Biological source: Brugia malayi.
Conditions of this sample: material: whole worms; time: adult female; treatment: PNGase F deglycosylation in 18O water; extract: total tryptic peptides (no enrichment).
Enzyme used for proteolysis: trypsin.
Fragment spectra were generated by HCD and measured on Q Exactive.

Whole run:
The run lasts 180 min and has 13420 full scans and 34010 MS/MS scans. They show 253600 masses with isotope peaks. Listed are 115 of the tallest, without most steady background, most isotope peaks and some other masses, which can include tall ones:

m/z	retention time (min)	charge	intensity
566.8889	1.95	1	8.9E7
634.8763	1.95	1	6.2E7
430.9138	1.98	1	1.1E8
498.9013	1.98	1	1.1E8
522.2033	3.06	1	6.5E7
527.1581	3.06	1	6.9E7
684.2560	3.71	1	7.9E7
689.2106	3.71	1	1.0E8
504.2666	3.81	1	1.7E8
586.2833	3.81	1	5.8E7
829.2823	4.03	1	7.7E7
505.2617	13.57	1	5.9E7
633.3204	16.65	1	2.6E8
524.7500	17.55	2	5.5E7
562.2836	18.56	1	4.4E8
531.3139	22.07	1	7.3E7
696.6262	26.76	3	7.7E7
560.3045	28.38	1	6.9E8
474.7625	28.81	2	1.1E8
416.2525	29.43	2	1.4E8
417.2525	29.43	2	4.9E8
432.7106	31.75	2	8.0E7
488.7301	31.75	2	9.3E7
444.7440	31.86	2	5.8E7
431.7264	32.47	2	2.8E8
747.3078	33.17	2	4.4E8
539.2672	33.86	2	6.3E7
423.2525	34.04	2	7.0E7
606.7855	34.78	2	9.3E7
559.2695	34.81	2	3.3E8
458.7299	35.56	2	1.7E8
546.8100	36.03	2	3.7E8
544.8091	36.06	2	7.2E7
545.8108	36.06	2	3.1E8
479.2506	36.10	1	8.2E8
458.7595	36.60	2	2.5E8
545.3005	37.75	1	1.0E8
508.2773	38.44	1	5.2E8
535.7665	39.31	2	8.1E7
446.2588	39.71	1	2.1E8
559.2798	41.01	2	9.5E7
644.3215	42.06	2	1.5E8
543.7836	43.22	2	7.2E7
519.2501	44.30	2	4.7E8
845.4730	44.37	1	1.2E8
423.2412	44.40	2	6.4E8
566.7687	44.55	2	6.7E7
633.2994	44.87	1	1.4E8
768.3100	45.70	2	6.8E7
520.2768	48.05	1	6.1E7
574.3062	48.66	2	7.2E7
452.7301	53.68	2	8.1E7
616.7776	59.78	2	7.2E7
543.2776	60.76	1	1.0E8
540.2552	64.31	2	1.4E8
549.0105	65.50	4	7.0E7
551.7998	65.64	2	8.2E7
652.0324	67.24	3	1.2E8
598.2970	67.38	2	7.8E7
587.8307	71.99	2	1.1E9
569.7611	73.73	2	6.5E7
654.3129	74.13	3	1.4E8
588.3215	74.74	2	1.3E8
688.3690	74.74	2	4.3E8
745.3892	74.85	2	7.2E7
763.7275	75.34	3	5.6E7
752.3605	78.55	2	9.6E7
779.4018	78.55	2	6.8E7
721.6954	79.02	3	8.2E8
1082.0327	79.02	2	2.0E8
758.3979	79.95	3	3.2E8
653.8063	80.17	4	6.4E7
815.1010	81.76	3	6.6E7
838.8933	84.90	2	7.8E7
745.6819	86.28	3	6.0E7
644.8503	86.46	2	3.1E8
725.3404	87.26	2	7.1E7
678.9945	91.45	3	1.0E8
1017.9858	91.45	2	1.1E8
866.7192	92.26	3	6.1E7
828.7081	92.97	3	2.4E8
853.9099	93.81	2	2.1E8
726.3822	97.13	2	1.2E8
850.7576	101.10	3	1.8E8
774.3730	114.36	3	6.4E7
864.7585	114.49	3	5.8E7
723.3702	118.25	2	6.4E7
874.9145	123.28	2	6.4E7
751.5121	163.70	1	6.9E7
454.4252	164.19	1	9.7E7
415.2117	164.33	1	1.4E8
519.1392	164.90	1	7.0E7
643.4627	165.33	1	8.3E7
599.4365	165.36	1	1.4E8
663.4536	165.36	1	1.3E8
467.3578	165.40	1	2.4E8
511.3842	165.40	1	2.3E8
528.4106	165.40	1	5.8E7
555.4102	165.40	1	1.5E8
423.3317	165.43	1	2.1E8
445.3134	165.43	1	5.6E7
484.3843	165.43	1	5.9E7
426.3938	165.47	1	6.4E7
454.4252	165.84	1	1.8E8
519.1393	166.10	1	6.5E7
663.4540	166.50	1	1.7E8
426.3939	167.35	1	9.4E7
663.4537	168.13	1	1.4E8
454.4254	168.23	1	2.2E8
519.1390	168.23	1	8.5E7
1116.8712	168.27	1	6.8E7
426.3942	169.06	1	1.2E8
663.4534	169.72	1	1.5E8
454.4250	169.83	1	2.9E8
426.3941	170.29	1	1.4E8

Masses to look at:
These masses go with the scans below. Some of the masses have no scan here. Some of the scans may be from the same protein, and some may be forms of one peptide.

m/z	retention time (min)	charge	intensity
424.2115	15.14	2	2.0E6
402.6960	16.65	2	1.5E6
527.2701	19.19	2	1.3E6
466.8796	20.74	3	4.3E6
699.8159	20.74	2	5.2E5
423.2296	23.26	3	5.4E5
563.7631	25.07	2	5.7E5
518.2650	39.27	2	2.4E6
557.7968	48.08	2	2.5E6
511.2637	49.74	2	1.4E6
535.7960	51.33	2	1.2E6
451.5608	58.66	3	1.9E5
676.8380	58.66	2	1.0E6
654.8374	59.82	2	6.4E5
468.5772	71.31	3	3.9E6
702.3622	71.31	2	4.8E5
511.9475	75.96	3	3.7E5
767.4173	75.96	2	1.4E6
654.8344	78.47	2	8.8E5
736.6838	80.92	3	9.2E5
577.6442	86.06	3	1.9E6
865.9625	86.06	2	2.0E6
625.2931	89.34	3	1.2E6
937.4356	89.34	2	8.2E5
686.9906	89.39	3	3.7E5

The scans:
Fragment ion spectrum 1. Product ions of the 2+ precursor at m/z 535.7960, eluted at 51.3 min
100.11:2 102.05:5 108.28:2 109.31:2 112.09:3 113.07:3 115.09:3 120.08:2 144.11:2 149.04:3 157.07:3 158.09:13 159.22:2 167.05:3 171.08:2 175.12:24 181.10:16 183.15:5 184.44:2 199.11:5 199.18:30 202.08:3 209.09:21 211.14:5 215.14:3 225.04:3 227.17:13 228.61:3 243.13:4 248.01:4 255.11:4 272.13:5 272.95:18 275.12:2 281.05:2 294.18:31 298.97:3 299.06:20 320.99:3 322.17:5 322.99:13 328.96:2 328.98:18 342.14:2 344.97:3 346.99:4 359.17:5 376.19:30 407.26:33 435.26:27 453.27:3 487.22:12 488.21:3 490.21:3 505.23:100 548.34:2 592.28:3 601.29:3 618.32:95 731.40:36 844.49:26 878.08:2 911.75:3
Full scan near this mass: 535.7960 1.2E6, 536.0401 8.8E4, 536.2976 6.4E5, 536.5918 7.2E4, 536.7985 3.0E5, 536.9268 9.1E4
Sequences that fit: {"EPLLIESNR": "99%"}
Fragment annotation:
100.11 2 unknown
102.05 5 a1
108.28 2 unknown
109.31 2 unknown
112.09 3 Imm-R-NH3
113.07 3 unknown
115.09 3 unknown
120.08 2 unknown
144.11 2 unknown
149.04 3 unknown
157.07 3 unknown
158.09 13 y1-NH3
159.22 2 unknown
167.05 3 unknown
171.08 2 unknown
175.12 24 y1
181.10 16 unknown
183.15 5 int PL-CO
184.44 2 unknown
199.11 5 a2
199.18 30 int LL-CO
202.08 3 int SN
209.09 21 b2-H2O
211.14 5 int PL
215.14 3 int IE-CO
225.04 3 unknown
227.17 13 int LL
228.61 3 unknown
243.13 4 int IE
248.01 4 unknown
255.11 4 unknown
272.13 5 y2-NH3
272.95 18 unknown
275.12 2 unknown
281.05 2 unknown
294.18 31 unknown
298.97 3 unknown
299.06 20 unknown
320.99 3 unknown
322.17 5 b3-H2O
322.99 13 unknown
328.96 2 unknown
328.98 18 unknown
342.14 2 unknown
344.97 3 unknown
346.99 4 unknown
359.17 5 y3-NH3
376.19 30 y3
407.26 33 unknown
435.26 27 b4-H2O
453.27 3 b4
487.22 12 y4-H2O
488.21 3 y4-NH3
490.21 3 unknown
505.23 100 y4
548.34 2 b5-H2O
592.28 3 unknown
601.29 3 y5-NH3
618.32 95 y5
731.40 36 y6
844.49 26 y7
878.08 2 unknown
911.75 3 unknown

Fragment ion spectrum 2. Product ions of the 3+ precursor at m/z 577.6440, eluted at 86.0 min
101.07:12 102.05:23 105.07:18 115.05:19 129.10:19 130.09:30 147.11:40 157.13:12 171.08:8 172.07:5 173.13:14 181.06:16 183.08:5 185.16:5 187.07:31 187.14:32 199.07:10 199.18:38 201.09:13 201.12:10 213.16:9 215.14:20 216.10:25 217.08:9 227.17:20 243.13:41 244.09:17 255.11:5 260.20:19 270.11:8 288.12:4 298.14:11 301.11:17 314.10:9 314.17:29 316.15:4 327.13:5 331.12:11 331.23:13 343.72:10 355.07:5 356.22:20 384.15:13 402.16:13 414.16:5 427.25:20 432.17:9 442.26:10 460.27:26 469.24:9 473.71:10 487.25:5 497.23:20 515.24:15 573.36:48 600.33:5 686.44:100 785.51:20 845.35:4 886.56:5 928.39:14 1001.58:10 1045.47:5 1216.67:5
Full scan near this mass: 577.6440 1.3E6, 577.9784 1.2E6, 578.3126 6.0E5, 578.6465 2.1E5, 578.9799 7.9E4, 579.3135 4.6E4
Sequences that fit: {"GGGETISQDTVLIEAIK": "99%"}
Fragment annotation:
101.07 12 Imm-Q
102.05 23 Imm-E
105.07 18 unknown
115.05 19 b2
129.10 19 y1-H2O
130.09 30 y1-NH3
147.11 40 y1
157.13 12 unknown
171.08 8 unknown
172.07 5 b3
173.13 14 int IS-CO
181.06 16 unknown
183.08 5 int EA-H2O
185.16 5 int VL-CO
187.07 31 int GE
187.14 32 int TI-CO
199.07 10 int DT-H2O
199.18 38 int LI-CO
201.09 13 int EA
201.12 10 int IS
213.16 9 int VL
215.14 20 int TI
216.10 25 int SQ
217.08 9 int DT
227.17 20 int LI
243.13 41 int IE
244.09 17 int QD
255.11 5 unknown
260.20 19 y2
270.11 8 int GET-H2O
288.12 4 int GET
298.14 11 int DTV-H2O
301.11 17 b4
314.10 9 unknown
314.17 29 int IEA
316.15 4 int DTV
327.13 5 unknown
331.12 11 int SQD
331.23 13 y3
343.72 10 y6++
355.07 5 unknown
356.22 20 int LIE
384.15 13 b5-H2O
402.16 13 b5
414.16 5 unknown
427.25 20 int LIEA
432.17 9 int SQDT
442.26 10 y4-H2O
460.27 26 y4
469.24 9 unknown
473.71 10 unknown
487.25 5 a6
497.23 20 b6-H2O
515.24 15 b6
573.36 48 y5
600.33 5 y11-NH3++
686.44 100 y6
785.51 20 y7
845.35 4 b9
886.56 5 y8
928.39 14 b10-H2O
1001.58 10 y9
1045.47 5 b11
1216.67 5 y11

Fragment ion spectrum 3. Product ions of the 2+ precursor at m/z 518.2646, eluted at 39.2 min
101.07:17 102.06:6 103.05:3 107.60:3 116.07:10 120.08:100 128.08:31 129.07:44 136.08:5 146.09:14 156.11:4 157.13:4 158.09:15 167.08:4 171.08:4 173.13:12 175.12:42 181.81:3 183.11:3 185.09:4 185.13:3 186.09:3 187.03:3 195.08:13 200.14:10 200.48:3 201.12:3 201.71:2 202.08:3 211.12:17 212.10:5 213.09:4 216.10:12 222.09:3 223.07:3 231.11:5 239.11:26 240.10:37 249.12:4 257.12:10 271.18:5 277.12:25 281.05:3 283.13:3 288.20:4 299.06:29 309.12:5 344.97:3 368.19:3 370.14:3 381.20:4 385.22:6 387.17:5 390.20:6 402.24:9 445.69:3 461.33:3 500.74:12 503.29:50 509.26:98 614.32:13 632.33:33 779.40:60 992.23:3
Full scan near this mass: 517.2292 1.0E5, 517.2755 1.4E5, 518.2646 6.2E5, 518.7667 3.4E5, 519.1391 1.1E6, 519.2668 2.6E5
Sequences that fit: {"QQFETNIR": "99%"}
Fragment annotation:
101.07 17 a1
102.06 6 Imm-E
103.05 3 unknown
107.60 3 unknown
116.07 10 unknown
120.08 100 Imm-F
128.08 31 unknown
129.07 44 unknown
136.08 5 unknown
146.09 14 unknown
156.11 4 unknown
157.13 4 unknown
158.09 15 y1-NH3
167.08 4 unknown
171.08 4 unknown
173.13 12 unknown
175.12 42 y1
181.81 3 unknown
183.11 3 unknown
185.09 4 unknown
185.13 3 unknown
186.09 3 unknown
187.03 3 unknown
195.08 13 unknown
200.14 10 unknown
200.48 3 unknown
201.12 3 unknown
201.71 2 unknown
202.08 3 unknown
211.12 17 unknown
212.10 5 unknown
213.09 4 unknown
216.10 12 int TN
222.09 3 unknown
223.07 3 unknown
231.11 5 unknown
239.11 26 b2-H2O
240.10 37 b2-NH3
249.12 4 int FE-CO
257.12 10 b2
271.18 5 y2-NH3
277.12 25 int FE
281.05 3 unknown
283.13 3 unknown
288.20 4 y2
299.06 29 unknown
309.12 5 unknown
344.97 3 unknown
368.19 3 unknown
370.14 3 unknown
381.20 4 y6-H2O++
385.22 6 y3-NH3
387.17 5 b3-NH3
390.20 6 y6++
402.24 9 y3
445.69 3 unknown
461.33 3 unknown
500.74 12 unknown
503.29 50 y4
509.26 98 prec-H2O++
614.32 13 y5-H2O
632.33 33 y5
779.40 60 y6
992.23 3 unknown

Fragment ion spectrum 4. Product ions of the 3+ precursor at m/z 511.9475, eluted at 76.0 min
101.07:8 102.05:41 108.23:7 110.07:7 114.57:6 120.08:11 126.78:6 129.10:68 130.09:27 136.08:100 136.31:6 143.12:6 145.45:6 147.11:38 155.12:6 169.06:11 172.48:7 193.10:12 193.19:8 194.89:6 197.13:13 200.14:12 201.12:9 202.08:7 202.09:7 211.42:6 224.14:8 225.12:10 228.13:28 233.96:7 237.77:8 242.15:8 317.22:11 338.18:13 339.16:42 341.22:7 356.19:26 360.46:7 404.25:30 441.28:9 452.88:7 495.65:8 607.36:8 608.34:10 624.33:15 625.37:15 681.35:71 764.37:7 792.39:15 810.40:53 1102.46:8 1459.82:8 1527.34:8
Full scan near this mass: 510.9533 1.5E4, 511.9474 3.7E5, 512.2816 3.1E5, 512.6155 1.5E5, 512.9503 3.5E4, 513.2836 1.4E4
Sequences that fit: {"QLNLVGVEGGYSGIK": "99%"}
Fragment annotation:
101.07 8 a1
102.05 41 Imm-E
108.23 7 unknown
110.07 7 unknown
114.57 6 unknown
120.08 11 unknown
126.78 6 unknown
129.10 68 y1-H2O
130.09 27 y1-NH3
136.08 100 Imm-Y
136.31 6 unknown
143.12 6 unknown
145.45 6 unknown
147.11 38 y1
155.12 6 unknown
169.06 11 unknown
172.48 7 unknown
193.10 12 unknown
193.19 8 unknown
194.89 6 unknown
197.13 13 unknown
200.14 12 int LN-CO
201.12 9 unknown
202.08 7 unknown
202.09 7 unknown
211.42 6 unknown
224.14 8 b2-H2O
225.12 10 b2-NH3
228.13 28 int LN
233.96 7 unknown
237.77 8 unknown
242.15 8 b2
317.22 11 y3
338.18 13 b3-H2O
339.16 42 b3-NH3
341.22 7 int LNL
356.19 26 b3
360.46 7 unknown
404.25 30 y4
441.28 9 unknown
452.88 7 unknown
495.65 8 unknown
607.36 8 b6-H2O
608.34 10 b6-NH3
624.33 15 y6
625.37 15 b6
681.35 71 y7
764.37 7 unknown
792.39 15 y8-H2O
810.40 53 y8
1102.46 8 unknown
1459.82 8 unknown
1527.34 8 unknown

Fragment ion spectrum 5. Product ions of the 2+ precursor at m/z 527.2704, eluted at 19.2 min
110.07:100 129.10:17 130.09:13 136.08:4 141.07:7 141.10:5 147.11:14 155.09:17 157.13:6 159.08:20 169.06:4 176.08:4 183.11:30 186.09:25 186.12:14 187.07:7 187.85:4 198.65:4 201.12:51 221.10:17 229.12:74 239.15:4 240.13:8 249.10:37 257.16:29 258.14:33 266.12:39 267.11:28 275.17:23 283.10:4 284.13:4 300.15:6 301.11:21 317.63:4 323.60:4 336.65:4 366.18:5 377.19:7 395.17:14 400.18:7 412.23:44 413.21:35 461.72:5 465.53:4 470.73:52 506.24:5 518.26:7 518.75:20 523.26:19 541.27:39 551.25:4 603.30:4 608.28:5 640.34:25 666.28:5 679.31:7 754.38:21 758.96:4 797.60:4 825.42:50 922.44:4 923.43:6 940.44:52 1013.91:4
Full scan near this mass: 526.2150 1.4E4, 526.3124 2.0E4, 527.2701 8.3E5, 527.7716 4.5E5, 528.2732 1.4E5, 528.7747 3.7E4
Sequences that fit: {"IDANVEHQK": "99%"}
Fragment annotation:
110.07 100 Imm-H
129.10 17 y1-H2O
130.09 13 y1-NH3
136.08 4 unknown
141.07 7 unknown
141.10 5 unknown
147.11 14 y1
155.09 17 unknown
157.13 6 unknown
159.08 20 int DA-CO
169.06 4 unknown
176.08 4 unknown
183.11 30 unknown
186.09 25 int AN
186.12 14 unknown
187.07 7 int DA
187.85 4 unknown
198.65 4 unknown
201.12 51 a2
221.10 17 unknown
229.12 74 b2
239.15 4 unknown
240.13 8 unknown
249.10 37 int EH-H2O
257.16 29 y2-H2O
258.14 33 y2-NH3
266.12 39 int HQ
267.11 28 int EH
275.17 23 y2
283.10 4 unknown
284.13 4 unknown
300.15 6 b3
301.11 21 int DAN
317.63 4 unknown
323.60 4 unknown
336.65 4 unknown
366.18 5 int VEH
377.19 7 unknown
395.17 14 int EHQ
400.18 7 int DANV
412.23 44 y3
413.21 35 y7++
461.72 5 y8-H2O++
465.53 4 unknown
470.73 52 y8++
506.24 5 unknown
518.26 7 prec-H2O++
518.75 20 prec-NH3++
523.26 19 y4-H2O
541.27 39 y4
551.25 4 unknown
603.30 4 unknown
608.28 5 unknown
640.34 25 y5
666.28 5 unknown
679.31 7 unknown
754.38 21 y6
758.96 4 unknown
797.60 4 unknown
825.42 50 y7
922.44 4 y8-H2O
923.43 6 y8-NH3
940.44 52 y8
1013.91 4 unknown

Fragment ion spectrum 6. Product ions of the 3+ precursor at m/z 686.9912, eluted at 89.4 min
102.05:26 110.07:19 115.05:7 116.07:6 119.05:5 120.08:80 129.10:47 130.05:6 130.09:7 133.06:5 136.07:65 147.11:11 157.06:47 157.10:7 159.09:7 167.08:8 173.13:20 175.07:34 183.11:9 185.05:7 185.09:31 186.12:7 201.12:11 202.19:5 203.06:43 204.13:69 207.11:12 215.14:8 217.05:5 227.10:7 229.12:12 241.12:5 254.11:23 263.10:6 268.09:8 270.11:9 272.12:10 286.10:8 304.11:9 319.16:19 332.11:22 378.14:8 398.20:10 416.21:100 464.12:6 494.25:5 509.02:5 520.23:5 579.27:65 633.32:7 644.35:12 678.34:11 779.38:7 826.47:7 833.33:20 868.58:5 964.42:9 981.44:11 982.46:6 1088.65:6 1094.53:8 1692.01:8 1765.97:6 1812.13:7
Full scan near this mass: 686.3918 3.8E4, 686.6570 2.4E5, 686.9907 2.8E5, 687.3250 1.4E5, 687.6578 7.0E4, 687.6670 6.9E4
Sequences that fit: {"SDEPSSFTLIDSTVYPDGK isolated at M+1": "99%"}
Fragment annotation:
102.05 26 Imm-E
110.07 19 unknown
115.05 7 unknown
116.07 6 unknown
119.05 5 unknown
120.08 80 Imm-F
129.10 47 y1-H2O
130.05 6 unknown
130.09 7 y1-NH3
133.06 5 unknown
136.07 65 Imm-Y
147.11 11 y1
157.06 47 unknown
157.10 7 int PS-CO
159.09 7 unknown
167.08 8 int PS-H2O
173.13 20 int TV-CO
175.07 34 a2
183.11 9 int TV-H2O
185.05 7 b2-H2O
185.09 31 int PS
186.12 7 y2-H2O
201.12 11 int TV
202.19 5 unknown
203.06 43 b2
204.13 69 y2
207.11 12 unknown
215.14 8 int TL
217.05 5 unknown
227.10 7 int EP
229.12 12 int ID
241.12 5 unknown
254.11 23 int PSS-H2O
263.10 6 unknown
268.09 8 unknown
270.11 9 int PDG
272.12 10 int PSS
286.10 8 unknown
304.11 9 a3
319.16 19 y3
332.11 22 b3
378.14 8 unknown
398.20 10 y4-H2O
416.21 100 y4
464.12 6 unknown
494.25 5 unknown
509.02 5 unknown
520.23 5 int PSSFT
579.27 65 y5
633.32 7 int PSSFTL
644.35 12 unknown
678.34 11 y6
779.38 7 y7
826.47 7 unknown
833.33 20 b8-H2O
868.58 5 unknown
964.42 9 b9
981.44 11 y9
982.46 6 unknown
1088.65 6 unknown
1094.53 8 y10
1692.01 8 unknown
1765.97 6 unknown
1812.13 7 unknown

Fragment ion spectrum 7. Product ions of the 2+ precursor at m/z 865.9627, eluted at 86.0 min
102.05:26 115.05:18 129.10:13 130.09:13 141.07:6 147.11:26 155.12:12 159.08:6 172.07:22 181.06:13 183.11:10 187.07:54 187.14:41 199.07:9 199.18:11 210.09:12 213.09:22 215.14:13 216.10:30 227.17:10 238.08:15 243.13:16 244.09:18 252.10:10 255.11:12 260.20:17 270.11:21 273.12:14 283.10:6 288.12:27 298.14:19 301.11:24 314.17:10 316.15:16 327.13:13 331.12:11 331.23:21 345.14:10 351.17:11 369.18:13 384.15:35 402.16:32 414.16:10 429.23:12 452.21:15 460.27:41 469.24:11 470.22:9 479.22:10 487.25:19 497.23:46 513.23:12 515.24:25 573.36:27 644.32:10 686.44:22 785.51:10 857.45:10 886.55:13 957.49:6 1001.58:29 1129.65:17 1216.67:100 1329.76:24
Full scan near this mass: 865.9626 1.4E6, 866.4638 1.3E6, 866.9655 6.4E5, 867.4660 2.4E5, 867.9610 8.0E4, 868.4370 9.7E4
Same neutral mass as scan 2, at another charge and at about the same time. Recurring here: that scan's y3, y4, y5, y6, y7, y8, y9 and y11.
Sequences that fit: {"GGGETISQDTVLIEAIK": "99%"}
Fragment annotation:
102.05 26 Imm-E
115.05 18 b2
129.10 13 y1-H2O
130.09 13 y1-NH3
141.07 6 unknown
147.11 26 y1
155.12 12 unknown
159.08 6 int GE-CO
172.07 22 b3
181.06 13 unknown
183.11 10 unknown
187.07 54 int GE
187.14 41 int TI-CO
199.07 9 unknown
199.18 11 int LI-CO
210.09 12 unknown
213.09 22 unknown
215.14 13 int TI
216.10 30 int SQ
227.17 10 int LI
238.08 15 unknown
243.13 16 int IE
244.09 18 int QD
252.10 10 unknown
255.11 12 unknown
260.20 17 y2
270.11 21 int GET-H2O
273.12 14 a4
283.10 6 b4-H2O
288.12 27 int GET
298.14 19 int DTV-H2O
301.11 24 b4
314.17 10 int IEA
316.15 16 int DTV
327.13 13 int QDT-H2O
331.12 11 int SQD
331.23 21 y3
345.14 10 int QDT
351.17 11 unknown
369.18 13 unknown
384.15 35 b5-H2O
402.16 32 b5
414.16 10 unknown
429.23 12 int DTVL
452.21 15 unknown
460.27 41 y4
469.24 11 unknown
470.22 9 unknown
479.22 10 unknown
487.25 19 a6
497.23 46 b6-H2O
513.23 12 unknown
515.24 25 b6
573.36 27 y5
644.32 10 unknown
686.44 22 y6
785.51 10 y7
857.45 10 prec-NH3++
886.55 13 y8
957.49 6 unknown
1001.58 29 y9
1129.65 17 y10
1216.67 100 y11
1329.76 24 y12

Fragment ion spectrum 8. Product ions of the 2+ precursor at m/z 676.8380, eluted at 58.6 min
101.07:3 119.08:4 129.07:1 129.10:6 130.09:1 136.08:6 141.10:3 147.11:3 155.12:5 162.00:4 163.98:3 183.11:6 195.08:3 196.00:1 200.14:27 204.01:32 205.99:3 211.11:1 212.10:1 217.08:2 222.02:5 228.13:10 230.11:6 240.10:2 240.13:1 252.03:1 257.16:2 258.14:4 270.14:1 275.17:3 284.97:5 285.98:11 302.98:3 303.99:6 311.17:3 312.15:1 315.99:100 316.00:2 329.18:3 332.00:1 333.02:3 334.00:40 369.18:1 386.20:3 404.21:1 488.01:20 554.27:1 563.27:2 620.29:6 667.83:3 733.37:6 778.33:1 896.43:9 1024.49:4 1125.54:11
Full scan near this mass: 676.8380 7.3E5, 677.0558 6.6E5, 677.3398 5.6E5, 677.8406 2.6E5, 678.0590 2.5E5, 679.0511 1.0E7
Sequences that fit: {"NLTQYLSEEQK": "99%"}
Fragment annotation:
101.07 3 Imm-Q
119.08 4 unknown
129.07 1 unknown
129.10 6 y1-H2O
130.09 1 y1-NH3
136.08 6 Imm-Y
141.10 3 unknown
147.11 3 y1
155.12 5 unknown
162.00 4 unknown
163.98 3 unknown
183.11 6 unknown
195.08 3 unknown
196.00 1 unknown
200.14 27 a2
204.01 32 unknown
205.99 3 unknown
211.11 1 b2-NH3
212.10 1 unknown
217.08 2 unknown
222.02 5 unknown
228.13 10 b2
230.11 6 unknown
240.10 2 unknown
240.13 1 unknown
252.03 1 unknown
257.16 2 y2-H2O
258.14 4 y2-NH3
270.14 1 unknown
275.17 3 y2
284.97 5 unknown
285.98 11 unknown
302.98 3 unknown
303.99 6 unknown
311.17 3 b3-H2O
312.15 1 b3-NH3
315.99 100 unknown
316.00 2 unknown
329.18 3 b3
332.00 1 unknown
333.02 3 unknown
334.00 40 unknown
369.18 1 unknown
386.20 3 y3-H2O
404.21 1 y3
488.01 20 unknown
554.27 1 y9-H2O++
563.27 2 y9++
620.29 6 y5
667.83 3 prec-H2O++
733.37 6 y6
778.33 1 unknown
896.43 9 y7
1024.49 4 y8
1125.54 11 y9

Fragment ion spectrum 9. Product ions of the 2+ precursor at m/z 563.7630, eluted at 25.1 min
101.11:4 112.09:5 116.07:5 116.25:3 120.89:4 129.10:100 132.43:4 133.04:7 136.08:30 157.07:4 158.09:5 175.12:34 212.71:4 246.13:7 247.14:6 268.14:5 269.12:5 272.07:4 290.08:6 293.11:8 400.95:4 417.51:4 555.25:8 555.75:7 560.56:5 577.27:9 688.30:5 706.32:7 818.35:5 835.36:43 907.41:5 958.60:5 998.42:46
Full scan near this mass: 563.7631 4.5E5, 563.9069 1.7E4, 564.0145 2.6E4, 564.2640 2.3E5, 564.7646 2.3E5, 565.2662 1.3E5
Sequences that fit: {"KYEEC(+57.02)IER": "99%"}
Fragment annotation:
101.11 4 a1
112.09 5 Imm-R-NH3
116.07 5 unknown
116.25 3 unknown
120.89 4 unknown
129.10 100 unknown
132.43 4 unknown
133.04 7 Imm-C(cam)
136.08 30 Imm-Y
157.07 4 unknown
158.09 5 y1-NH3
175.12 34 y1
212.71 4 unknown
246.13 7 unknown
247.14 6 unknown
268.14 5 unknown
269.12 5 unknown
272.07 4 int EC(+57.02)-H2O
290.08 6 int EC(+57.02)
293.11 8 int YE
400.95 4 unknown
417.51 4 unknown
555.25 8 prec-NH3++
555.75 7 unknown
560.56 5 unknown
577.27 9 y4
688.30 5 y5-H2O
706.32 7 y5
818.35 5 unknown
835.36 43 y6
907.41 5 unknown
958.60 5 unknown
998.42 46 y7

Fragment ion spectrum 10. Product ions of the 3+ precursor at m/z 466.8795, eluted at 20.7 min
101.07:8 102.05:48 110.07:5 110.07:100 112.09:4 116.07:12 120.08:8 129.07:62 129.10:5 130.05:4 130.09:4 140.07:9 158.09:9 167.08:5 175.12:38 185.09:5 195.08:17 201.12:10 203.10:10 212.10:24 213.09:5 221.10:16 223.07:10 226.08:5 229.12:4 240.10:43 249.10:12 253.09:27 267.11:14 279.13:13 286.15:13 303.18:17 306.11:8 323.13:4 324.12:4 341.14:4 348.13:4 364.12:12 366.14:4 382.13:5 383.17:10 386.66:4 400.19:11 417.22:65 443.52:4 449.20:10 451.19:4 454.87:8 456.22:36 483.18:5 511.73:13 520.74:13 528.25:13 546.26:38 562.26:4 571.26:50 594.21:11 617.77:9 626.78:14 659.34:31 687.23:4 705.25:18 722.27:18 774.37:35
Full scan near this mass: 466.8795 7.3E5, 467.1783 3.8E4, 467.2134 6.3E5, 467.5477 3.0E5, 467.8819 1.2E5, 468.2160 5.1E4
Sequences that fit: {"EQTEHDLENQR": "99%"}
Fragment annotation:
101.07 8 Imm-Q
102.05 48 a1
110.07 5 unknown
110.07 100 Imm-H
112.09 4 Imm-R-NH3
116.07 12 unknown
120.08 8 unknown
129.07 62 unknown
129.10 5 unknown
130.05 4 unknown
130.09 4 unknown
140.07 9 unknown
158.09 9 y1-NH3
167.08 5 unknown
175.12 38 y1
185.09 5 unknown
195.08 17 unknown
201.12 10 int DL-CO
203.10 10 unknown
212.10 24 unknown
213.09 5 unknown
221.10 16 unknown
223.07 10 unknown
226.08 5 unknown
229.12 4 int DL
240.10 43 b2-H2O
249.10 12 int EH-H2O
253.09 27 int HD
267.11 14 int EH
279.13 13 unknown
286.15 13 y2-NH3
303.18 17 y2
306.11 8 unknown
323.13 4 unknown
324.12 4 unknown
341.14 4 b3-H2O
348.13 4 unknown
364.12 12 int EHD-H2O
366.14 4 unknown
382.13 5 int EHD
383.17 10 unknown
386.66 4 unknown
400.19 11 y3-NH3
417.22 65 y3
443.52 4 unknown
449.20 10 unknown
451.19 4 unknown
454.87 8 unknown
456.22 36 y7++
483.18 5 int TEHD
511.73 13 y8-H2O++
520.74 13 y8++
528.25 13 y4-H2O
546.26 38 y4
562.26 4 y9-H2O++
571.26 50 y9++
594.21 11 unknown
617.77 9 unknown
626.78 14 y10-NH3++
659.34 31 y5
687.23 4 unknown
705.25 18 unknown
722.27 18 b6-H2O
774.37 35 y6

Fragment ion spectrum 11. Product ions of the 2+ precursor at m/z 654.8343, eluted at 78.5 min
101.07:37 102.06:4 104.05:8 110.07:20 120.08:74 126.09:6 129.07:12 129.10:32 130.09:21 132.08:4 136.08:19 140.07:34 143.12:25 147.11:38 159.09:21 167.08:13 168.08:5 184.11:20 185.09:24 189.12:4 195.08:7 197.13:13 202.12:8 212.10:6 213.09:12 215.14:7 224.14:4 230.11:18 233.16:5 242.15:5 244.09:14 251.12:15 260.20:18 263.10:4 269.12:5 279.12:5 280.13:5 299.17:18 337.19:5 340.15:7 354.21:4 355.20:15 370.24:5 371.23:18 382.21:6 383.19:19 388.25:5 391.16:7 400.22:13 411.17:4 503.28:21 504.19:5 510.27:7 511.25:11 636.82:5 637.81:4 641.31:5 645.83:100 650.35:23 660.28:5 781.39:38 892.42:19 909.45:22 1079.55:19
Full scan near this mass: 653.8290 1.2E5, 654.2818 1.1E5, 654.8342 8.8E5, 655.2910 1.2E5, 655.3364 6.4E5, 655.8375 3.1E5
Sequences that fit: {"QTGLQMFDQLK": "99%"}
Fragment annotation:
101.07 37 a1
102.06 4 unknown
104.05 8 Imm-M
110.07 20 unknown
120.08 74 Imm-F
126.09 6 unknown
129.07 12 unknown
129.10 32 y1-H2O
130.09 21 y1-NH3
132.08 4 unknown
136.08 19 unknown
140.07 34 unknown
143.12 25 unknown
147.11 38 y1
159.09 21 unknown
167.08 13 unknown
168.08 5 unknown
184.11 20 unknown
185.09 24 unknown
189.12 4 unknown
195.08 7 unknown
197.13 13 unknown
202.12 8 a2
212.10 6 b2-H2O
213.09 12 b2-NH3
215.14 7 unknown
224.14 4 unknown
230.11 18 b2
233.16 5 unknown
242.15 5 int LQ
244.09 14 int DQ
251.12 15 int MF-CO
260.20 18 y2
263.10 4 int FD
269.12 5 b3-H2O
279.12 5 int MF
280.13 5 unknown
299.17 18 int GLQ
337.19 5 unknown
340.15 7 unknown
354.21 4 unknown
355.20 15 unknown
370.24 5 y3-H2O
371.23 18 y3-NH3
382.21 6 b4-H2O
383.19 19 b4-NH3
388.25 5 y3
391.16 7 int FDQ
400.22 13 b4
411.17 4 unknown
503.28 21 y4
504.19 5 unknown
510.27 7 b5-H2O
511.25 11 b5-NH3
636.82 5 unknown
637.81 4 unknown
641.31 5 b6-H2O
645.83 100 prec-H2O++
650.35 23 y5
660.28 5 unknown
781.39 38 y6
892.42 19 y7-NH3
909.45 22 y7
1079.55 19 y9

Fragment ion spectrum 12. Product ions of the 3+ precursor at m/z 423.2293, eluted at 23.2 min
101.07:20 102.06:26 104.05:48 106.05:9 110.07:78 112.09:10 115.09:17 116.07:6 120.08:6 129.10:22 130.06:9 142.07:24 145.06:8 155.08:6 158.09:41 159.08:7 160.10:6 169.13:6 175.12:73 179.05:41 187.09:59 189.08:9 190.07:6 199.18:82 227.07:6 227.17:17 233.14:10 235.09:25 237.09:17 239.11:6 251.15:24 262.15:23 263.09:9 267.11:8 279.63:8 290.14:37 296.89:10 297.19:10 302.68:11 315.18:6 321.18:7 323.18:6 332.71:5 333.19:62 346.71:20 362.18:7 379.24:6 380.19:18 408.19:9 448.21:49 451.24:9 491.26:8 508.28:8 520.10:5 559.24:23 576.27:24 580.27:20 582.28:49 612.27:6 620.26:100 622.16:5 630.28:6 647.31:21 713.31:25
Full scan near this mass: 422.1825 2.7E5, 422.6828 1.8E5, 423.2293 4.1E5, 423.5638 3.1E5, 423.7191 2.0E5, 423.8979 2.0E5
Sequences that fit: {"KLHELAQDASR": "99%"}
Fragment annotation:
101.07 20 Imm-Q
102.06 26 Imm-E
104.05 48 unknown
106.05 9 unknown
110.07 78 Imm-H
112.09 10 Imm-R-NH3
115.09 17 unknown
116.07 6 unknown
120.08 6 unknown
129.10 22 unknown
130.06 9 unknown
142.07 24 unknown
145.06 8 unknown
155.08 6 unknown
158.09 41 y1-NH3
159.08 7 unknown
160.10 6 unknown
169.13 6 unknown
175.12 73 y1
179.05 41 unknown
187.09 59 unknown
189.08 9 unknown
190.07 6 unknown
199.18 82 unknown
227.07 6 unknown
227.17 17 unknown
233.14 10 unknown
235.09 25 unknown
237.09 17 unknown
239.11 6 unknown
251.15 24 unknown
262.15 23 y2
263.09 9 unknown
267.11 8 unknown
279.63 8 y5-H2O++
290.14 37 unknown
296.89 10 unknown
297.19 10 unknown
302.68 11 b5-NH3++
315.18 6 y3-H2O
321.18 7 unknown
323.18 6 unknown
332.71 5 unknown
333.19 62 y3
346.71 20 b6++
362.18 7 int LHE-H2O
379.24 6 b3
380.19 18 int LHE
408.19 9 unknown
448.21 49 y4
451.24 9 unknown
491.26 8 b4-NH3
508.28 8 b4
520.10 5 unknown
559.24 23 y5-NH3
576.27 24 y5
580.27 20 unknown
582.28 49 unknown
612.27 6 unknown
620.26 100 unknown
622.16 5 unknown
630.28 6 y6-NH3
647.31 21 y6
713.31 25 unknown

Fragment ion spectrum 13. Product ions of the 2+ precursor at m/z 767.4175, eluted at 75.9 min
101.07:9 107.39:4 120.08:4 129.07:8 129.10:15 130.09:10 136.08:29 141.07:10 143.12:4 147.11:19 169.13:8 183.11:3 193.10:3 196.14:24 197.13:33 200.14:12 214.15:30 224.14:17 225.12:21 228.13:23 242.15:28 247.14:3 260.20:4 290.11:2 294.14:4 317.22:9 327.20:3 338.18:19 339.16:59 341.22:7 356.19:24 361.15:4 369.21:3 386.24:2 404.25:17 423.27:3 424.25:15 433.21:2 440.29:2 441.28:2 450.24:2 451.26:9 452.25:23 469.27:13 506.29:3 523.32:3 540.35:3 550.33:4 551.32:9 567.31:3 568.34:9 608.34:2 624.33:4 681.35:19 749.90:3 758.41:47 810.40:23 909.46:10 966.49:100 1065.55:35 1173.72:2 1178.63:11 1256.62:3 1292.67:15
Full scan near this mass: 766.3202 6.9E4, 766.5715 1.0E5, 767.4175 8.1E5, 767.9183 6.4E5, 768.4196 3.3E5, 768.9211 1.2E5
The same neutral mass as scan 4, in a different charge state and at about the same time. The peaks in common include scan 4's b2, b3, y1, y3, y4, y6, y7 and y8.
Sequences that fit: {"QLNLVGVEGGYSGIK": "99%"}
Fragment annotation:
101.07 9 a1
107.39 4 unknown
120.08 4 unknown
129.07 8 unknown
129.10 15 y1-H2O
130.09 10 y1-NH3
136.08 29 Imm-Y
141.07 10 unknown
143.12 4 unknown
147.11 19 y1
169.13 8 unknown
183.11 3 unknown
193.10 3 unknown
196.14 24 unknown
197.13 33 unknown
200.14 12 int LN-CO
214.15 30 a2
224.14 17 b2-H2O
225.12 21 b2-NH3
228.13 23 int LN
242.15 28 b2
247.14 3 unknown
260.20 4 y2
290.11 2 unknown
294.14 4 unknown
317.22 9 y3
327.20 3 int NLV
338.18 19 b3-H2O
339.16 59 b3-NH3
341.22 7 int LNL
356.19 24 b3
361.15 4 unknown
369.21 3 unknown
386.24 2 y4-H2O
404.25 17 y4
423.27 3 unknown
424.25 15 unknown
433.21 2 unknown
440.29 2 int LNLV
441.28 2 a4
450.24 2 unknown
451.26 9 b4-H2O
452.25 23 b4-NH3
469.27 13 b4
506.29 3 unknown
523.32 3 unknown
540.35 3 a5
550.33 4 b5-H2O
551.32 9 b5-NH3
567.31 3 y5
568.34 9 b5
608.34 2 b6-NH3
624.33 4 y6
681.35 19 y7
749.90 3 unknown
758.41 47 prec-H2O++
810.40 23 y8
909.46 10 y9
966.49 100 y10
1065.55 35 y11
1173.72 2 unknown
1178.63 11 y12
1256.62 3 b13-H2O
1292.67 15 y13

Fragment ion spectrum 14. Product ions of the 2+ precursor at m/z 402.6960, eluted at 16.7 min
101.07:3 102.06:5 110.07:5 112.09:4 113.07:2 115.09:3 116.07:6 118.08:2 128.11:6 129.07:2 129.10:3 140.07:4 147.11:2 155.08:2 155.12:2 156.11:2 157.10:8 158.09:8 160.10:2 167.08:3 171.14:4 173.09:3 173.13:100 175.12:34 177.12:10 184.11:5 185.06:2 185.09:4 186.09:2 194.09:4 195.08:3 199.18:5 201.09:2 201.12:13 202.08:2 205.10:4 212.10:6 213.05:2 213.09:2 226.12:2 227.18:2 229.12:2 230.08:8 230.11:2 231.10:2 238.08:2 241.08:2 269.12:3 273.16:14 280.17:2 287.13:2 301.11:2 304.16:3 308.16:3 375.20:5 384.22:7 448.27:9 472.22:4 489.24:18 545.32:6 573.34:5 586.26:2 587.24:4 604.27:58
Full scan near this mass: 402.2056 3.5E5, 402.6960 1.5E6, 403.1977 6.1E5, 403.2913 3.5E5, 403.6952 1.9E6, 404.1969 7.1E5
Sequences that fit: {"SLDNAER": "99%"}
Fragment annotation:
101.07 3 unknown
102.06 5 Imm-E
110.07 5 unknown
112.09 4 Imm-R-NH3
113.07 2 unknown
115.09 3 unknown
116.07 6 unknown
118.08 2 unknown
128.11 6 unknown
129.07 2 unknown
129.10 3 unknown
140.07 4 unknown
147.11 2 unknown
155.08 2 unknown
155.12 2 unknown
156.11 2 unknown
157.10 8 unknown
158.09 8 y1-NH3
160.10 2 unknown
167.08 3 unknown
171.14 4 unknown
173.09 3 int AE-CO
173.13 100 a2
175.12 34 y1
177.12 10 unknown
184.11 5 unknown
185.06 2 unknown
185.09 4 unknown
186.09 2 int NA
194.09 4 unknown
195.08 3 unknown
199.18 5 unknown
201.09 2 int AE
201.12 13 b2
202.08 2 int DN-CO
205.10 4 unknown
212.10 6 unknown
213.05 2 unknown
213.09 2 unknown
226.12 2 unknown
227.18 2 unknown
229.12 2 int LD
230.08 8 int DN
230.11 2 unknown
231.10 2 unknown
238.08 2 unknown
241.08 2 unknown
269.12 3 unknown
273.16 14 unknown
280.17 2 unknown
287.13 2 y2-NH3
301.11 2 int DNA
304.16 3 y2
308.16 3 unknown
375.20 5 y3
384.22 7 unknown
448.27 9 unknown
472.22 4 y4-NH3
489.24 18 y4
545.32 6 unknown
573.34 5 unknown
586.26 2 y5-H2O
587.24 4 y5-NH3
604.27 58 y5

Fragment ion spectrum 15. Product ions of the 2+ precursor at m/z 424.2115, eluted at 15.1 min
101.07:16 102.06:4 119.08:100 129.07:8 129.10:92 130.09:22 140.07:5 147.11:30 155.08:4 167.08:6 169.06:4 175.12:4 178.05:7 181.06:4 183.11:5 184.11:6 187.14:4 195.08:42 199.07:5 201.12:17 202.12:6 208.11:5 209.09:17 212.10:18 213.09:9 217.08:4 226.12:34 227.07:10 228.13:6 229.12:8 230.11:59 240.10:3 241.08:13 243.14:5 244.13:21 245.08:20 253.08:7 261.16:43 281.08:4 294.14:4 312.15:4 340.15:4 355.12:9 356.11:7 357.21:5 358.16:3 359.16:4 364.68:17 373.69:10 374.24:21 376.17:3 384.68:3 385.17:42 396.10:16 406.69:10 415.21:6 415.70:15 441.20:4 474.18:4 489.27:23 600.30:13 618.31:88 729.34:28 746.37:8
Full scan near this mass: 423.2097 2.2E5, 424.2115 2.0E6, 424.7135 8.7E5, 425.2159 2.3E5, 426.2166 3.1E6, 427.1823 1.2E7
Sequences that fit: {"TQEDLNK": "99%"}
Fragment annotation:
101.07 16 Imm-Q
102.06 4 Imm-E
119.08 100 unknown
129.07 8 unknown
129.10 92 y1-H2O
130.09 22 y1-NH3
140.07 5 unknown
147.11 30 y1
155.08 4 unknown
167.08 6 unknown
169.06 4 unknown
175.12 4 unknown
178.05 7 unknown
181.06 4 unknown
183.11 5 unknown
184.11 6 unknown
187.14 4 unknown
195.08 42 unknown
199.07 5 unknown
201.12 17 int DL-CO
202.12 6 a2
208.11 5 unknown
209.09 17 unknown
212.10 18 b2-H2O
213.09 9 b2-NH3
217.08 4 int ED-CO
226.12 34 unknown
227.07 10 int ED-H2O
228.13 6 int LN
229.12 8 int DL
230.11 59 b2
240.10 3 unknown
241.08 13 unknown
243.14 5 y2-H2O
244.13 21 y2-NH3
245.08 20 int ED
253.08 7 unknown
261.16 43 y2
281.08 4 unknown
294.14 4 unknown
312.15 4 unknown
340.15 4 int EDL-H2O
355.12 9 unknown
356.11 7 unknown
357.21 5 y3-NH3
358.16 3 int EDL
359.16 4 b3
364.68 17 y6-H2O++
373.69 10 y6++
374.24 21 y3
376.17 3 unknown
384.68 3 unknown
385.17 42 unknown
396.10 16 unknown
406.69 10 unknown
415.21 6 prec-H2O++
415.70 15 prec-NH3++
441.20 4 unknown
474.18 4 b4
489.27 23 y4
600.30 13 y5-H2O
618.31 88 y5
729.34 28 y6-NH3
746.37 8 y6

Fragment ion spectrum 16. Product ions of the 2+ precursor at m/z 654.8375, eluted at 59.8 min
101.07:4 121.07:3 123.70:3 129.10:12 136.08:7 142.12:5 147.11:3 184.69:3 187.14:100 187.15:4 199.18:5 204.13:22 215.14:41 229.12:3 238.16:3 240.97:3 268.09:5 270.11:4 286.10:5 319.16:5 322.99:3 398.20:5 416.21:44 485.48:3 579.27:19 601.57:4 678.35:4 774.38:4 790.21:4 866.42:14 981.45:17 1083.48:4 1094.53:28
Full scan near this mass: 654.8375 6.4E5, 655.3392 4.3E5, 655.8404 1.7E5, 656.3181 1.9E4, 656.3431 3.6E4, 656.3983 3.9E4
Sequences that fit: {"TLIDSTVYPDGK": "99%"}
Fragment annotation:
101.07 4 unknown
121.07 3 unknown
123.70 3 unknown
129.10 12 y1-H2O
136.08 7 Imm-Y
142.12 5 unknown
147.11 3 y1
184.69 3 unknown
187.14 100 a2
187.15 4 unknown
199.18 5 unknown
204.13 22 y2
215.14 41 b2
229.12 3 int ID
238.16 3 unknown
240.97 3 unknown
268.09 5 unknown
270.11 4 int PDG
286.10 5 unknown
319.16 5 y3
322.99 3 unknown
398.20 5 y4-H2O
416.21 44 y4
485.48 3 unknown
579.27 19 y5
601.57 4 unknown
678.35 4 y6
774.38 4 unknown
790.21 4 unknown
866.42 14 y8
981.45 17 y9
1083.48 4 unknown
1094.53 28 y10

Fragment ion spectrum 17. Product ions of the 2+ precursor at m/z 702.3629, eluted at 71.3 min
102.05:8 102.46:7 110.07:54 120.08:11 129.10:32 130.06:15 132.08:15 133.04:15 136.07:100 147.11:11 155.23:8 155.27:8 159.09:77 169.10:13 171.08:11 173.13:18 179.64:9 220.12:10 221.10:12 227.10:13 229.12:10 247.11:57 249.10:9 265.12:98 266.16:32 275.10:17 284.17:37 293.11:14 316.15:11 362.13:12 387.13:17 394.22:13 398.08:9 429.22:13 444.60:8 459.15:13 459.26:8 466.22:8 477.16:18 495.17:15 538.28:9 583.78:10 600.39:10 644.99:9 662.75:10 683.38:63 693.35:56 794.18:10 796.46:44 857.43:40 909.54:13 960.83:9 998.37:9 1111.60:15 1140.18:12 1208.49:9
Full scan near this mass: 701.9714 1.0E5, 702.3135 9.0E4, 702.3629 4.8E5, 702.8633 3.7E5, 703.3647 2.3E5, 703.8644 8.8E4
Sequences that fit: {"EYSDLISALQHK": "99%"}
Fragment annotation:
102.05 8 a1
102.46 7 unknown
110.07 54 Imm-H
120.08 11 unknown
129.10 32 y1-H2O
130.06 15 unknown
132.08 15 unknown
133.04 15 unknown
136.07 100 Imm-Y
147.11 11 y1
155.23 8 unknown
155.27 8 unknown
159.09 77 unknown
169.10 13 unknown
171.08 11 unknown
173.13 18 unknown
179.64 9 unknown
220.12 10 unknown
221.10 12 unknown
227.10 13 unknown
229.12 10 int DL
247.11 57 unknown
249.10 9 unknown
265.12 98 a2
266.16 32 y2-H2O
275.10 17 b2-H2O
284.17 37 y2
293.11 14 b2
316.15 11 int SDL
362.13 12 b3-H2O
387.13 17 unknown
394.22 13 y3-H2O
398.08 9 unknown
429.22 13 unknown
444.60 8 unknown
459.15 13 unknown
459.26 8 unknown
466.22 8 unknown
477.16 18 b4-H2O
495.17 15 b4
538.28 9 unknown
583.78 10 unknown
600.39 10 unknown
644.99 9 unknown
662.75 10 unknown
683.38 63 y6
693.35 56 prec-H2O++
794.18 10 unknown
796.46 44 y7
857.43 40 unknown
909.54 13 y8
960.83 9 unknown
998.37 9 unknown
1111.60 15 y10
1140.18 12 unknown
1208.49 9 unknown

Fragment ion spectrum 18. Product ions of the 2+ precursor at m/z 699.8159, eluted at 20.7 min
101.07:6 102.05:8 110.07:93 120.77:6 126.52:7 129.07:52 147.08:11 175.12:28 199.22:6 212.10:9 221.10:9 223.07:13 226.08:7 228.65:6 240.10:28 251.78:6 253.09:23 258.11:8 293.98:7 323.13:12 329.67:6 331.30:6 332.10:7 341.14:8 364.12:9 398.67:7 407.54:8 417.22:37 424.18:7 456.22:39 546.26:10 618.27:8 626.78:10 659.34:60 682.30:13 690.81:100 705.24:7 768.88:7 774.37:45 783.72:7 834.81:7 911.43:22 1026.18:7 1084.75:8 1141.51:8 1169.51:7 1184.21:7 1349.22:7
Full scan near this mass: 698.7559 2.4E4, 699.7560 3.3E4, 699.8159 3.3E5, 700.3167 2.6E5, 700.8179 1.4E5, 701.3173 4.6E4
The same neutral mass as scan 10, at another charge and at about the same time. The peaks in common include that scan's y1, y3, y4, y5, y6 and y7++.
Sequences that fit: {"EQTEHDLENQR": "99%"}
Fragment annotation:
101.07 6 Imm-Q
102.05 8 a1
110.07 93 Imm-H
120.77 6 unknown
126.52 7 unknown
129.07 52 unknown
147.08 11 unknown
175.12 28 y1
199.22 6 unknown
212.10 9 unknown
221.10 9 unknown
223.07 13 unknown
226.08 7 unknown
228.65 6 unknown
240.10 28 b2-H2O
251.78 6 unknown
253.09 23 int HD
258.11 8 b2
293.98 7 unknown
323.13 12 unknown
329.67 6 unknown
331.30 6 unknown
332.10 7 unknown
341.14 8 b3-H2O
364.12 9 unknown
398.67 7 unknown
407.54 8 unknown
417.22 37 y3
424.18 7 unknown
456.22 39 y7++
546.26 10 y4
618.27 8 unknown
626.78 10 y10-NH3++
659.34 60 y5
682.30 13 unknown
690.81 100 prec-H2O++
705.24 7 unknown
768.88 7 unknown
774.37 45 y6
783.72 7 unknown
834.81 7 unknown
911.43 22 y7
1026.18 7 unknown
1084.75 8 unknown
1141.51 8 y9
1169.51 7 unknown
1184.21 7 unknown
1349.22 7 unknown

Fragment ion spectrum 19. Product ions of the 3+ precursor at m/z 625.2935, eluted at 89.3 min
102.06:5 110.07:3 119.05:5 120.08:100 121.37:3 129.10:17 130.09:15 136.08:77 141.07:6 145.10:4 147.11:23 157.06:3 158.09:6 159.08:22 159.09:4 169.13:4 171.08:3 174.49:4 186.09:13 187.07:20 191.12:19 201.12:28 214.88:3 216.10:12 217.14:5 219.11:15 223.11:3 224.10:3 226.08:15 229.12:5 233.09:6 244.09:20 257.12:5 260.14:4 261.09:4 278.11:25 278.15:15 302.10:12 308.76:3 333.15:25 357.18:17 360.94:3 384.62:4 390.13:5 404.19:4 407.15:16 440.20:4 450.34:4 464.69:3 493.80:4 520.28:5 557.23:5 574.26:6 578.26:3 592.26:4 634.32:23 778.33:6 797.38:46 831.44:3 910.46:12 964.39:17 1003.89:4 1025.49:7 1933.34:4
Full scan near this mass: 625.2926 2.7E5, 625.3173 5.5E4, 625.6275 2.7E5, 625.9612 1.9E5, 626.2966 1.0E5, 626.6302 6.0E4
Sequences that fit: {"FANASTADADLYNELMK": "99%"}
Fragment annotation:
102.06 5 Imm-E
110.07 3 unknown
119.05 5 unknown
120.08 100 Imm-F
121.37 3 unknown
129.10 17 y1-H2O
130.09 15 y1-NH3
136.08 77 Imm-Y
141.07 6 int AS-H2O
145.10 4 unknown
147.11 23 y1
157.06 3 unknown
158.09 6 int AN-CO
159.08 22 int AS
159.09 4 unknown
169.13 4 unknown
171.08 3 unknown
174.49 4 unknown
186.09 13 int AN
187.07 20 int AD
191.12 19 a2
201.12 28 int DL-CO
214.88 3 unknown
216.10 12 int NE-CO
217.14 5 unknown
219.11 15 b2
223.11 3 unknown
224.10 3 unknown
226.08 15 int NE-H2O
229.12 5 int DL
233.09 6 unknown
244.09 20 int NE
257.12 5 int ANA
260.14 4 y2-H2O
261.09 4 unknown
278.11 25 int YN
278.15 15 y2
302.10 12 int DAD
308.76 3 unknown
333.15 25 b3
357.18 17 int NEL
360.94 3 unknown
384.62 4 unknown
390.13 5 unknown
404.19 4 b4
407.15 16 int YNE
440.20 4 unknown
450.34 4 unknown
464.69 3 unknown
493.80 4 unknown
520.28 5 y4
557.23 5 unknown
574.26 6 b6-H2O
578.26 3 unknown
592.26 4 b6
634.32 23 y5
778.33 6 b8
797.38 46 y6
831.44 3 unknown
910.46 12 y7
964.39 17 b10
1003.89 4 unknown
1025.49 7 y8
1933.34 4 unknown

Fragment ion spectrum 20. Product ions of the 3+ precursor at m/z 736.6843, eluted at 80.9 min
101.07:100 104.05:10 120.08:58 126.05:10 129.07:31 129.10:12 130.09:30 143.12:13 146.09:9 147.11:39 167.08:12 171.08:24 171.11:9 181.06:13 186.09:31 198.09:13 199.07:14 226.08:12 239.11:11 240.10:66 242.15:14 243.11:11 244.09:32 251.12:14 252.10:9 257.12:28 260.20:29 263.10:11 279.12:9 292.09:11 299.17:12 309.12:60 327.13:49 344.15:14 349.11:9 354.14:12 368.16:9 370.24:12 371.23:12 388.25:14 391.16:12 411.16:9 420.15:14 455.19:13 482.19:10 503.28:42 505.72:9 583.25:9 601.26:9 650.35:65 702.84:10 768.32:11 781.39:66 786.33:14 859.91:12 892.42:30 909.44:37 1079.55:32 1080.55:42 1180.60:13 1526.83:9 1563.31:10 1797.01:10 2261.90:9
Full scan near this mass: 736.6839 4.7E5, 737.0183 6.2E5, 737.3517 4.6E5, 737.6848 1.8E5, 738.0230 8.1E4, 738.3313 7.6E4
Compared with scan 11, this peptide measures about 899.38 Da heavier. The peaks in common include scan 11's y1, y2, y3, y4, y5, y6, y7 and y9.
Sequences that fit: {"ESQQQNANQTGLQMFDQLK": "99%"}
Fragment annotation:
101.07 100 Imm-Q
104.05 10 Imm-M
120.08 58 Imm-F
126.05 10 unknown
129.07 31 unknown
129.10 12 y1-H2O
130.09 30 y1-NH3
143.12 13 int GL-CO
146.09 9 unknown
147.11 39 y1
167.08 12 unknown
171.08 24 unknown
171.11 9 int GL
181.06 13 unknown
186.09 31 int NA
198.09 13 unknown
199.07 14 b2-H2O
226.08 12 unknown
239.11 11 unknown
240.10 66 unknown
242.15 14 int LQ
243.11 11 int QN
244.09 32 int DQ
251.12 14 int MF-CO
252.10 9 unknown
257.12 28 int QQ
260.20 29 y2
263.10 11 int FD
279.12 9 int MF
292.09 11 unknown
299.17 12 int GLQ
309.12 60 unknown
327.13 49 b3-H2O
344.15 14 int SQQ
349.11 9 unknown
354.14 12 unknown
368.16 9 unknown
370.24 12 y3-H2O
371.23 12 y3-NH3
388.25 14 y3
391.16 12 int FDQ
411.16 9 unknown
420.15 14 unknown
455.19 13 b4-H2O
482.19 10 unknown
503.28 42 y4
505.72 9 unknown
583.25 9 b5-H2O
601.26 9 b5
650.35 65 y5
702.84 10 y12-H2O++
768.32 11 b7-H2O
781.39 66 y6
786.33 14 b7
859.91 12 y15-NH3++
892.42 30 y7-NH3
909.44 37 y7
1079.55 32 y9
1080.55 42 y9 iso1
1180.60 13 y10
1526.83 9 unknown
1563.31 10 unknown
1797.01 10 unknown
2261.90 9 unknown

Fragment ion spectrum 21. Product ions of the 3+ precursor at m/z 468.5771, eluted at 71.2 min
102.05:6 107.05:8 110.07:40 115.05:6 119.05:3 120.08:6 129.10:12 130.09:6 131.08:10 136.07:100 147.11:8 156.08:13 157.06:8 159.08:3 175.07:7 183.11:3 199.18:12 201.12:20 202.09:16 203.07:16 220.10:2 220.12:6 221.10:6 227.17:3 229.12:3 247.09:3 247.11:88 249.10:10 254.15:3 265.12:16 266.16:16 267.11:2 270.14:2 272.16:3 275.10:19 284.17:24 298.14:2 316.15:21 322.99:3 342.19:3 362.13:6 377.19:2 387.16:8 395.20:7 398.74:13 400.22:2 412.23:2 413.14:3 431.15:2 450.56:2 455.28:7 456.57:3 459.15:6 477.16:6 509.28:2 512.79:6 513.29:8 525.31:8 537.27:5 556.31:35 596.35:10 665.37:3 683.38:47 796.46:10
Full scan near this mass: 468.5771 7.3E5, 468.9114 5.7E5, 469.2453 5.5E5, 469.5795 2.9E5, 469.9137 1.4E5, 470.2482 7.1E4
Same neutral mass as scan 17, in a different charge state and at about the same time. Shared peaks include scan 17's y1, y2, y6 and y7.
Sequences that fit: {"EYSDLISALQHK": "99%"}
Fragment annotation:
102.05 6 a1
107.05 8 unknown
110.07 40 Imm-H
115.05 6 unknown
119.05 3 unknown
120.08 6 unknown
129.10 12 y1-H2O
130.09 6 y1-NH3
131.08 10 int SA-CO
136.07 100 Imm-Y
147.11 8 y1
156.08 13 unknown
157.06 8 unknown
159.08 3 int SA
175.07 7 int SD-CO
183.11 3 int IS-H2O
199.18 12 int LI-CO
201.12 20 int IS
202.09 16 unknown
203.07 16 int SD
220.10 2 unknown
220.12 6 unknown
221.10 6 unknown
227.17 3 int LI
229.12 3 int DL
247.09 3 unknown
247.11 88 unknown
249.10 10 unknown
254.15 3 int ISA-H2O
265.12 16 a2
266.16 16 y2-H2O
267.11 2 unknown
270.14 2 unknown
272.16 3 int ISA
275.10 19 b2-H2O
284.17 24 y2
298.14 2 int SDL-H2O
316.15 21 int SDL
322.99 3 unknown
342.19 3 y6++
362.13 6 b3-H2O
377.19 2 unknown
387.16 8 unknown
395.20 7 y3-NH3
398.74 13 y7++
400.22 2 int SALQ
412.23 2 y3
413.14 3 unknown
431.15 2 unknown
450.56 2 unknown
455.28 7 y8++
456.57 3 unknown
459.15 6 unknown
477.16 6 b4-H2O
509.28 2 unknown
512.79 6 y9++
513.29 8 unknown
525.31 8 y4
537.27 5 unknown
556.31 35 y10++
596.35 10 y5
665.37 3 y6-H2O
683.38 47 y6
796.46 10 y7

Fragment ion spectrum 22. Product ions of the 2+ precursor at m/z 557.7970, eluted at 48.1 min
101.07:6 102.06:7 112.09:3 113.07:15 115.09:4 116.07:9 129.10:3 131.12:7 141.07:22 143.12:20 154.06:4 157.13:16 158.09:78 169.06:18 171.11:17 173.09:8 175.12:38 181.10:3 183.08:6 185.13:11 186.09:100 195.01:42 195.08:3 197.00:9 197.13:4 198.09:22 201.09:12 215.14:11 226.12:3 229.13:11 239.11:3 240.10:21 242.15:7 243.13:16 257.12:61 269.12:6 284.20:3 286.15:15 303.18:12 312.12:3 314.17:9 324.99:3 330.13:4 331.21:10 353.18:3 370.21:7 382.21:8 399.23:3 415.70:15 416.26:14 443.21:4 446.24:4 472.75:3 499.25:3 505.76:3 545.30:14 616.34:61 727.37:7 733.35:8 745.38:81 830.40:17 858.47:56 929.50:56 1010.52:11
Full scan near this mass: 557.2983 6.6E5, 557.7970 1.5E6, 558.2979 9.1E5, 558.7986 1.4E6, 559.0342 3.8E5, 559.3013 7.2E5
Sequences that fit: {"NAALEAELQR": "99%"}
Fragment annotation:
101.07 6 Imm-Q
102.06 7 Imm-E
112.09 3 Imm-R-NH3
113.07 15 unknown
115.09 4 unknown
116.07 9 unknown
129.10 3 unknown
131.12 7 unknown
141.07 22 unknown
143.12 20 unknown
154.06 4 unknown
157.13 16 int AL-CO
158.09 78 a2
169.06 18 b2-NH3
171.11 17 unknown
173.09 8 int EA-CO
175.12 38 y1
181.10 3 unknown
183.08 6 int EA-H2O
185.13 11 int AL
186.09 100 b2
195.01 42 unknown
195.08 3 unknown
197.00 9 unknown
197.13 4 unknown
198.09 22 unknown
201.09 12 int EA
215.14 11 int LE-CO
226.12 3 unknown
229.13 11 a3
239.11 3 b3-H2O
240.10 21 b3-NH3
242.15 7 int LQ
243.13 16 int LE
257.12 61 b3
269.12 6 unknown
284.20 3 unknown
286.15 15 y2-NH3
303.18 12 y2
312.12 3 int EAE-H2O
314.17 9 int ALE
324.99 3 unknown
330.13 4 int EAE
331.21 10 unknown
353.18 3 b4-NH3
370.21 7 b4
382.21 8 unknown
399.23 3 y3-NH3
415.70 15 unknown
416.26 14 y3
443.21 4 int LEAE
446.24 4 unknown
472.75 3 unknown
499.25 3 b5
505.76 3 unknown
545.30 14 y4
616.34 61 y5
727.37 7 y6-H2O
733.35 8 unknown
745.38 81 y6
830.40 17 unknown
858.47 56 y7
929.50 56 y8
1010.52 11 unknown

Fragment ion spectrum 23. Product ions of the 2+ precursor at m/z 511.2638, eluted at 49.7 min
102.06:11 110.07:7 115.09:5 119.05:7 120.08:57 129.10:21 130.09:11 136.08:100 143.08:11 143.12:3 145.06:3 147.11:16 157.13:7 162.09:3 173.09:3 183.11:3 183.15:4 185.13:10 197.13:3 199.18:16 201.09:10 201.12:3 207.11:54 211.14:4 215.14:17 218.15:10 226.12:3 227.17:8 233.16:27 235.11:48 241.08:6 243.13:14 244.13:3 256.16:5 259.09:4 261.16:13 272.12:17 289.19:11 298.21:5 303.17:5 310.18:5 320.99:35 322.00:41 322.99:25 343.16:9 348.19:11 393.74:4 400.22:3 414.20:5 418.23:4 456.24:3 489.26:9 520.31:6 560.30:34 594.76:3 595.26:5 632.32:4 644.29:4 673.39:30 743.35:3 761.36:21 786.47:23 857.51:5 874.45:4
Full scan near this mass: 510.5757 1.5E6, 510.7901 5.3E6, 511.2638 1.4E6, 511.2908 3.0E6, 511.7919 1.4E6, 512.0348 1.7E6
Sequences that fit: {"FLEEEINK": "85%", "FLEDEIQK": "10%"}
Fragment annotation under the best match:
102.06 11 Imm-E
110.07 7 unknown
115.09 5 unknown
119.05 7 unknown
120.08 57 Imm-F
129.10 21 y1-H2O
130.09 11 y1-NH3
136.08 100 unknown
143.08 11 unknown
143.12 3 unknown
145.06 3 unknown
147.11 16 y1
157.13 7 unknown
162.09 3 unknown
173.09 3 unknown
183.11 3 unknown
183.15 4 unknown
185.13 10 unknown
197.13 3 unknown
199.18 16 unknown
201.09 10 unknown
201.12 3 unknown
207.11 54 unknown
211.14 4 unknown
215.14 17 unknown
218.15 10 unknown
226.12 3 unknown
227.17 8 unknown
233.16 27 a2
235.11 48 unknown
241.08 6 unknown
243.13 14 unknown
244.13 3 y2-NH3
256.16 5 unknown
259.09 4 unknown
261.16 13 b2
272.12 17 unknown
289.19 11 unknown
298.21 5 unknown
303.17 5 unknown
310.18 5 unknown
320.99 35 unknown
322.00 41 unknown
322.99 25 unknown
343.16 9 unknown
348.19 11 unknown
393.74 4 unknown
400.22 3 unknown
414.20 5 unknown
418.23 4 unknown
456.24 3 unknown
489.26 9 unknown
520.31 6 unknown
560.30 34 unknown
594.76 3 unknown
595.26 5 unknown
632.32 4 y5
644.29 4 unknown
673.39 30 unknown
743.35 3 b6-H2O
761.36 21 b6
786.47 23 unknown
857.51 5 unknown
874.45 4 y7
Probably co-isolated: YAIIAAEAAK/2 at m/z 510.79, with y2 218.15, b2 235.11, y3 289.19, b3 348.19, y4 418.23, y5 489.26, y6 560.30, y7 673.39, y8 786.47, y9 857.51

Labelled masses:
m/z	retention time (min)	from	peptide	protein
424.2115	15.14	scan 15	TQEDLNK	Bma-lfi-1.2
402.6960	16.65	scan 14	SLDNAER	Bma-lfi-1.2
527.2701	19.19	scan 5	IDANVEHQK	Bma-lfi-1.2
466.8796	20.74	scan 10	EQTEHDLENQR	Bma-lfi-1.2
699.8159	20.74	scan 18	EQTEHDLENQR	Bma-lfi-1.2
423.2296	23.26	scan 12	KLHELAQDASR	Bma-lfi-1.2
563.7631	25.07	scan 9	KYEEC(+57.02)IER	Bma-lfi-1.2
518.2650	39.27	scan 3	QQFETNIR	Bma-lfi-1.2
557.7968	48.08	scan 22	NAALEAELQR	Bma-lfi-1.2
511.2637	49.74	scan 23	FLEEEINK	Bma-lfi-1.2
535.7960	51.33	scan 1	EPLLIESNR	Bma-lfi-1.2
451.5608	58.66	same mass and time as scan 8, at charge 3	NLTQYLSEEQK	Bma-lfi-1.2
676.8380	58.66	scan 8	NLTQYLSEEQK	Bma-lfi-1.2
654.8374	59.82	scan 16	TLIDSTVYPDGK	Bma-lfi-1.2
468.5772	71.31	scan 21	EYSDLISALQHK	Bma-lfi-1.2
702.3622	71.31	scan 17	EYSDLISALQHK	Bma-lfi-1.2
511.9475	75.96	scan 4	QLNLVGVEGGYSGIK	Bma-lfi-1.2
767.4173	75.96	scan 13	QLNLVGVEGGYSGIK	Bma-lfi-1.2
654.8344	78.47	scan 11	QTGLQMFDQLK	Bma-lfi-1.2
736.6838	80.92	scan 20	ESQQQNANQTGLQMFDQLK	Bma-lfi-1.2
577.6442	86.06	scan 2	GGGETISQDTVLIEAIK	Bma-lfi-1.2
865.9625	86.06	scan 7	GGGETISQDTVLIEAIK	Bma-lfi-1.2
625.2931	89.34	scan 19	FANASTADADLYNELMK	Bma-lfi-1.2
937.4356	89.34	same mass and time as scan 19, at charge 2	FANASTADADLYNELMK	Bma-lfi-1.2
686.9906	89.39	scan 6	SDEPSSFTLIDSTVYPDGK isolated at M+1	Bma-lfi-1.2

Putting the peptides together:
- Scans 1, 2, 3, 4, 5, 6, 7, 8, 9, 10, 11, 12, 13, 14, 15, 16, 17, 18, 19, 20, 21, 22 and 23: 19 peptides of Major antigen (Bma-lfi-1.2, A0A4E9EQ38). These scans cover residues 199-205, 210-230, 250-268, 325-332, 344-354, 375-385, 401-441, 445-488, 503-512, 526-536, 622-628 and 653-660 of its 2163 residues.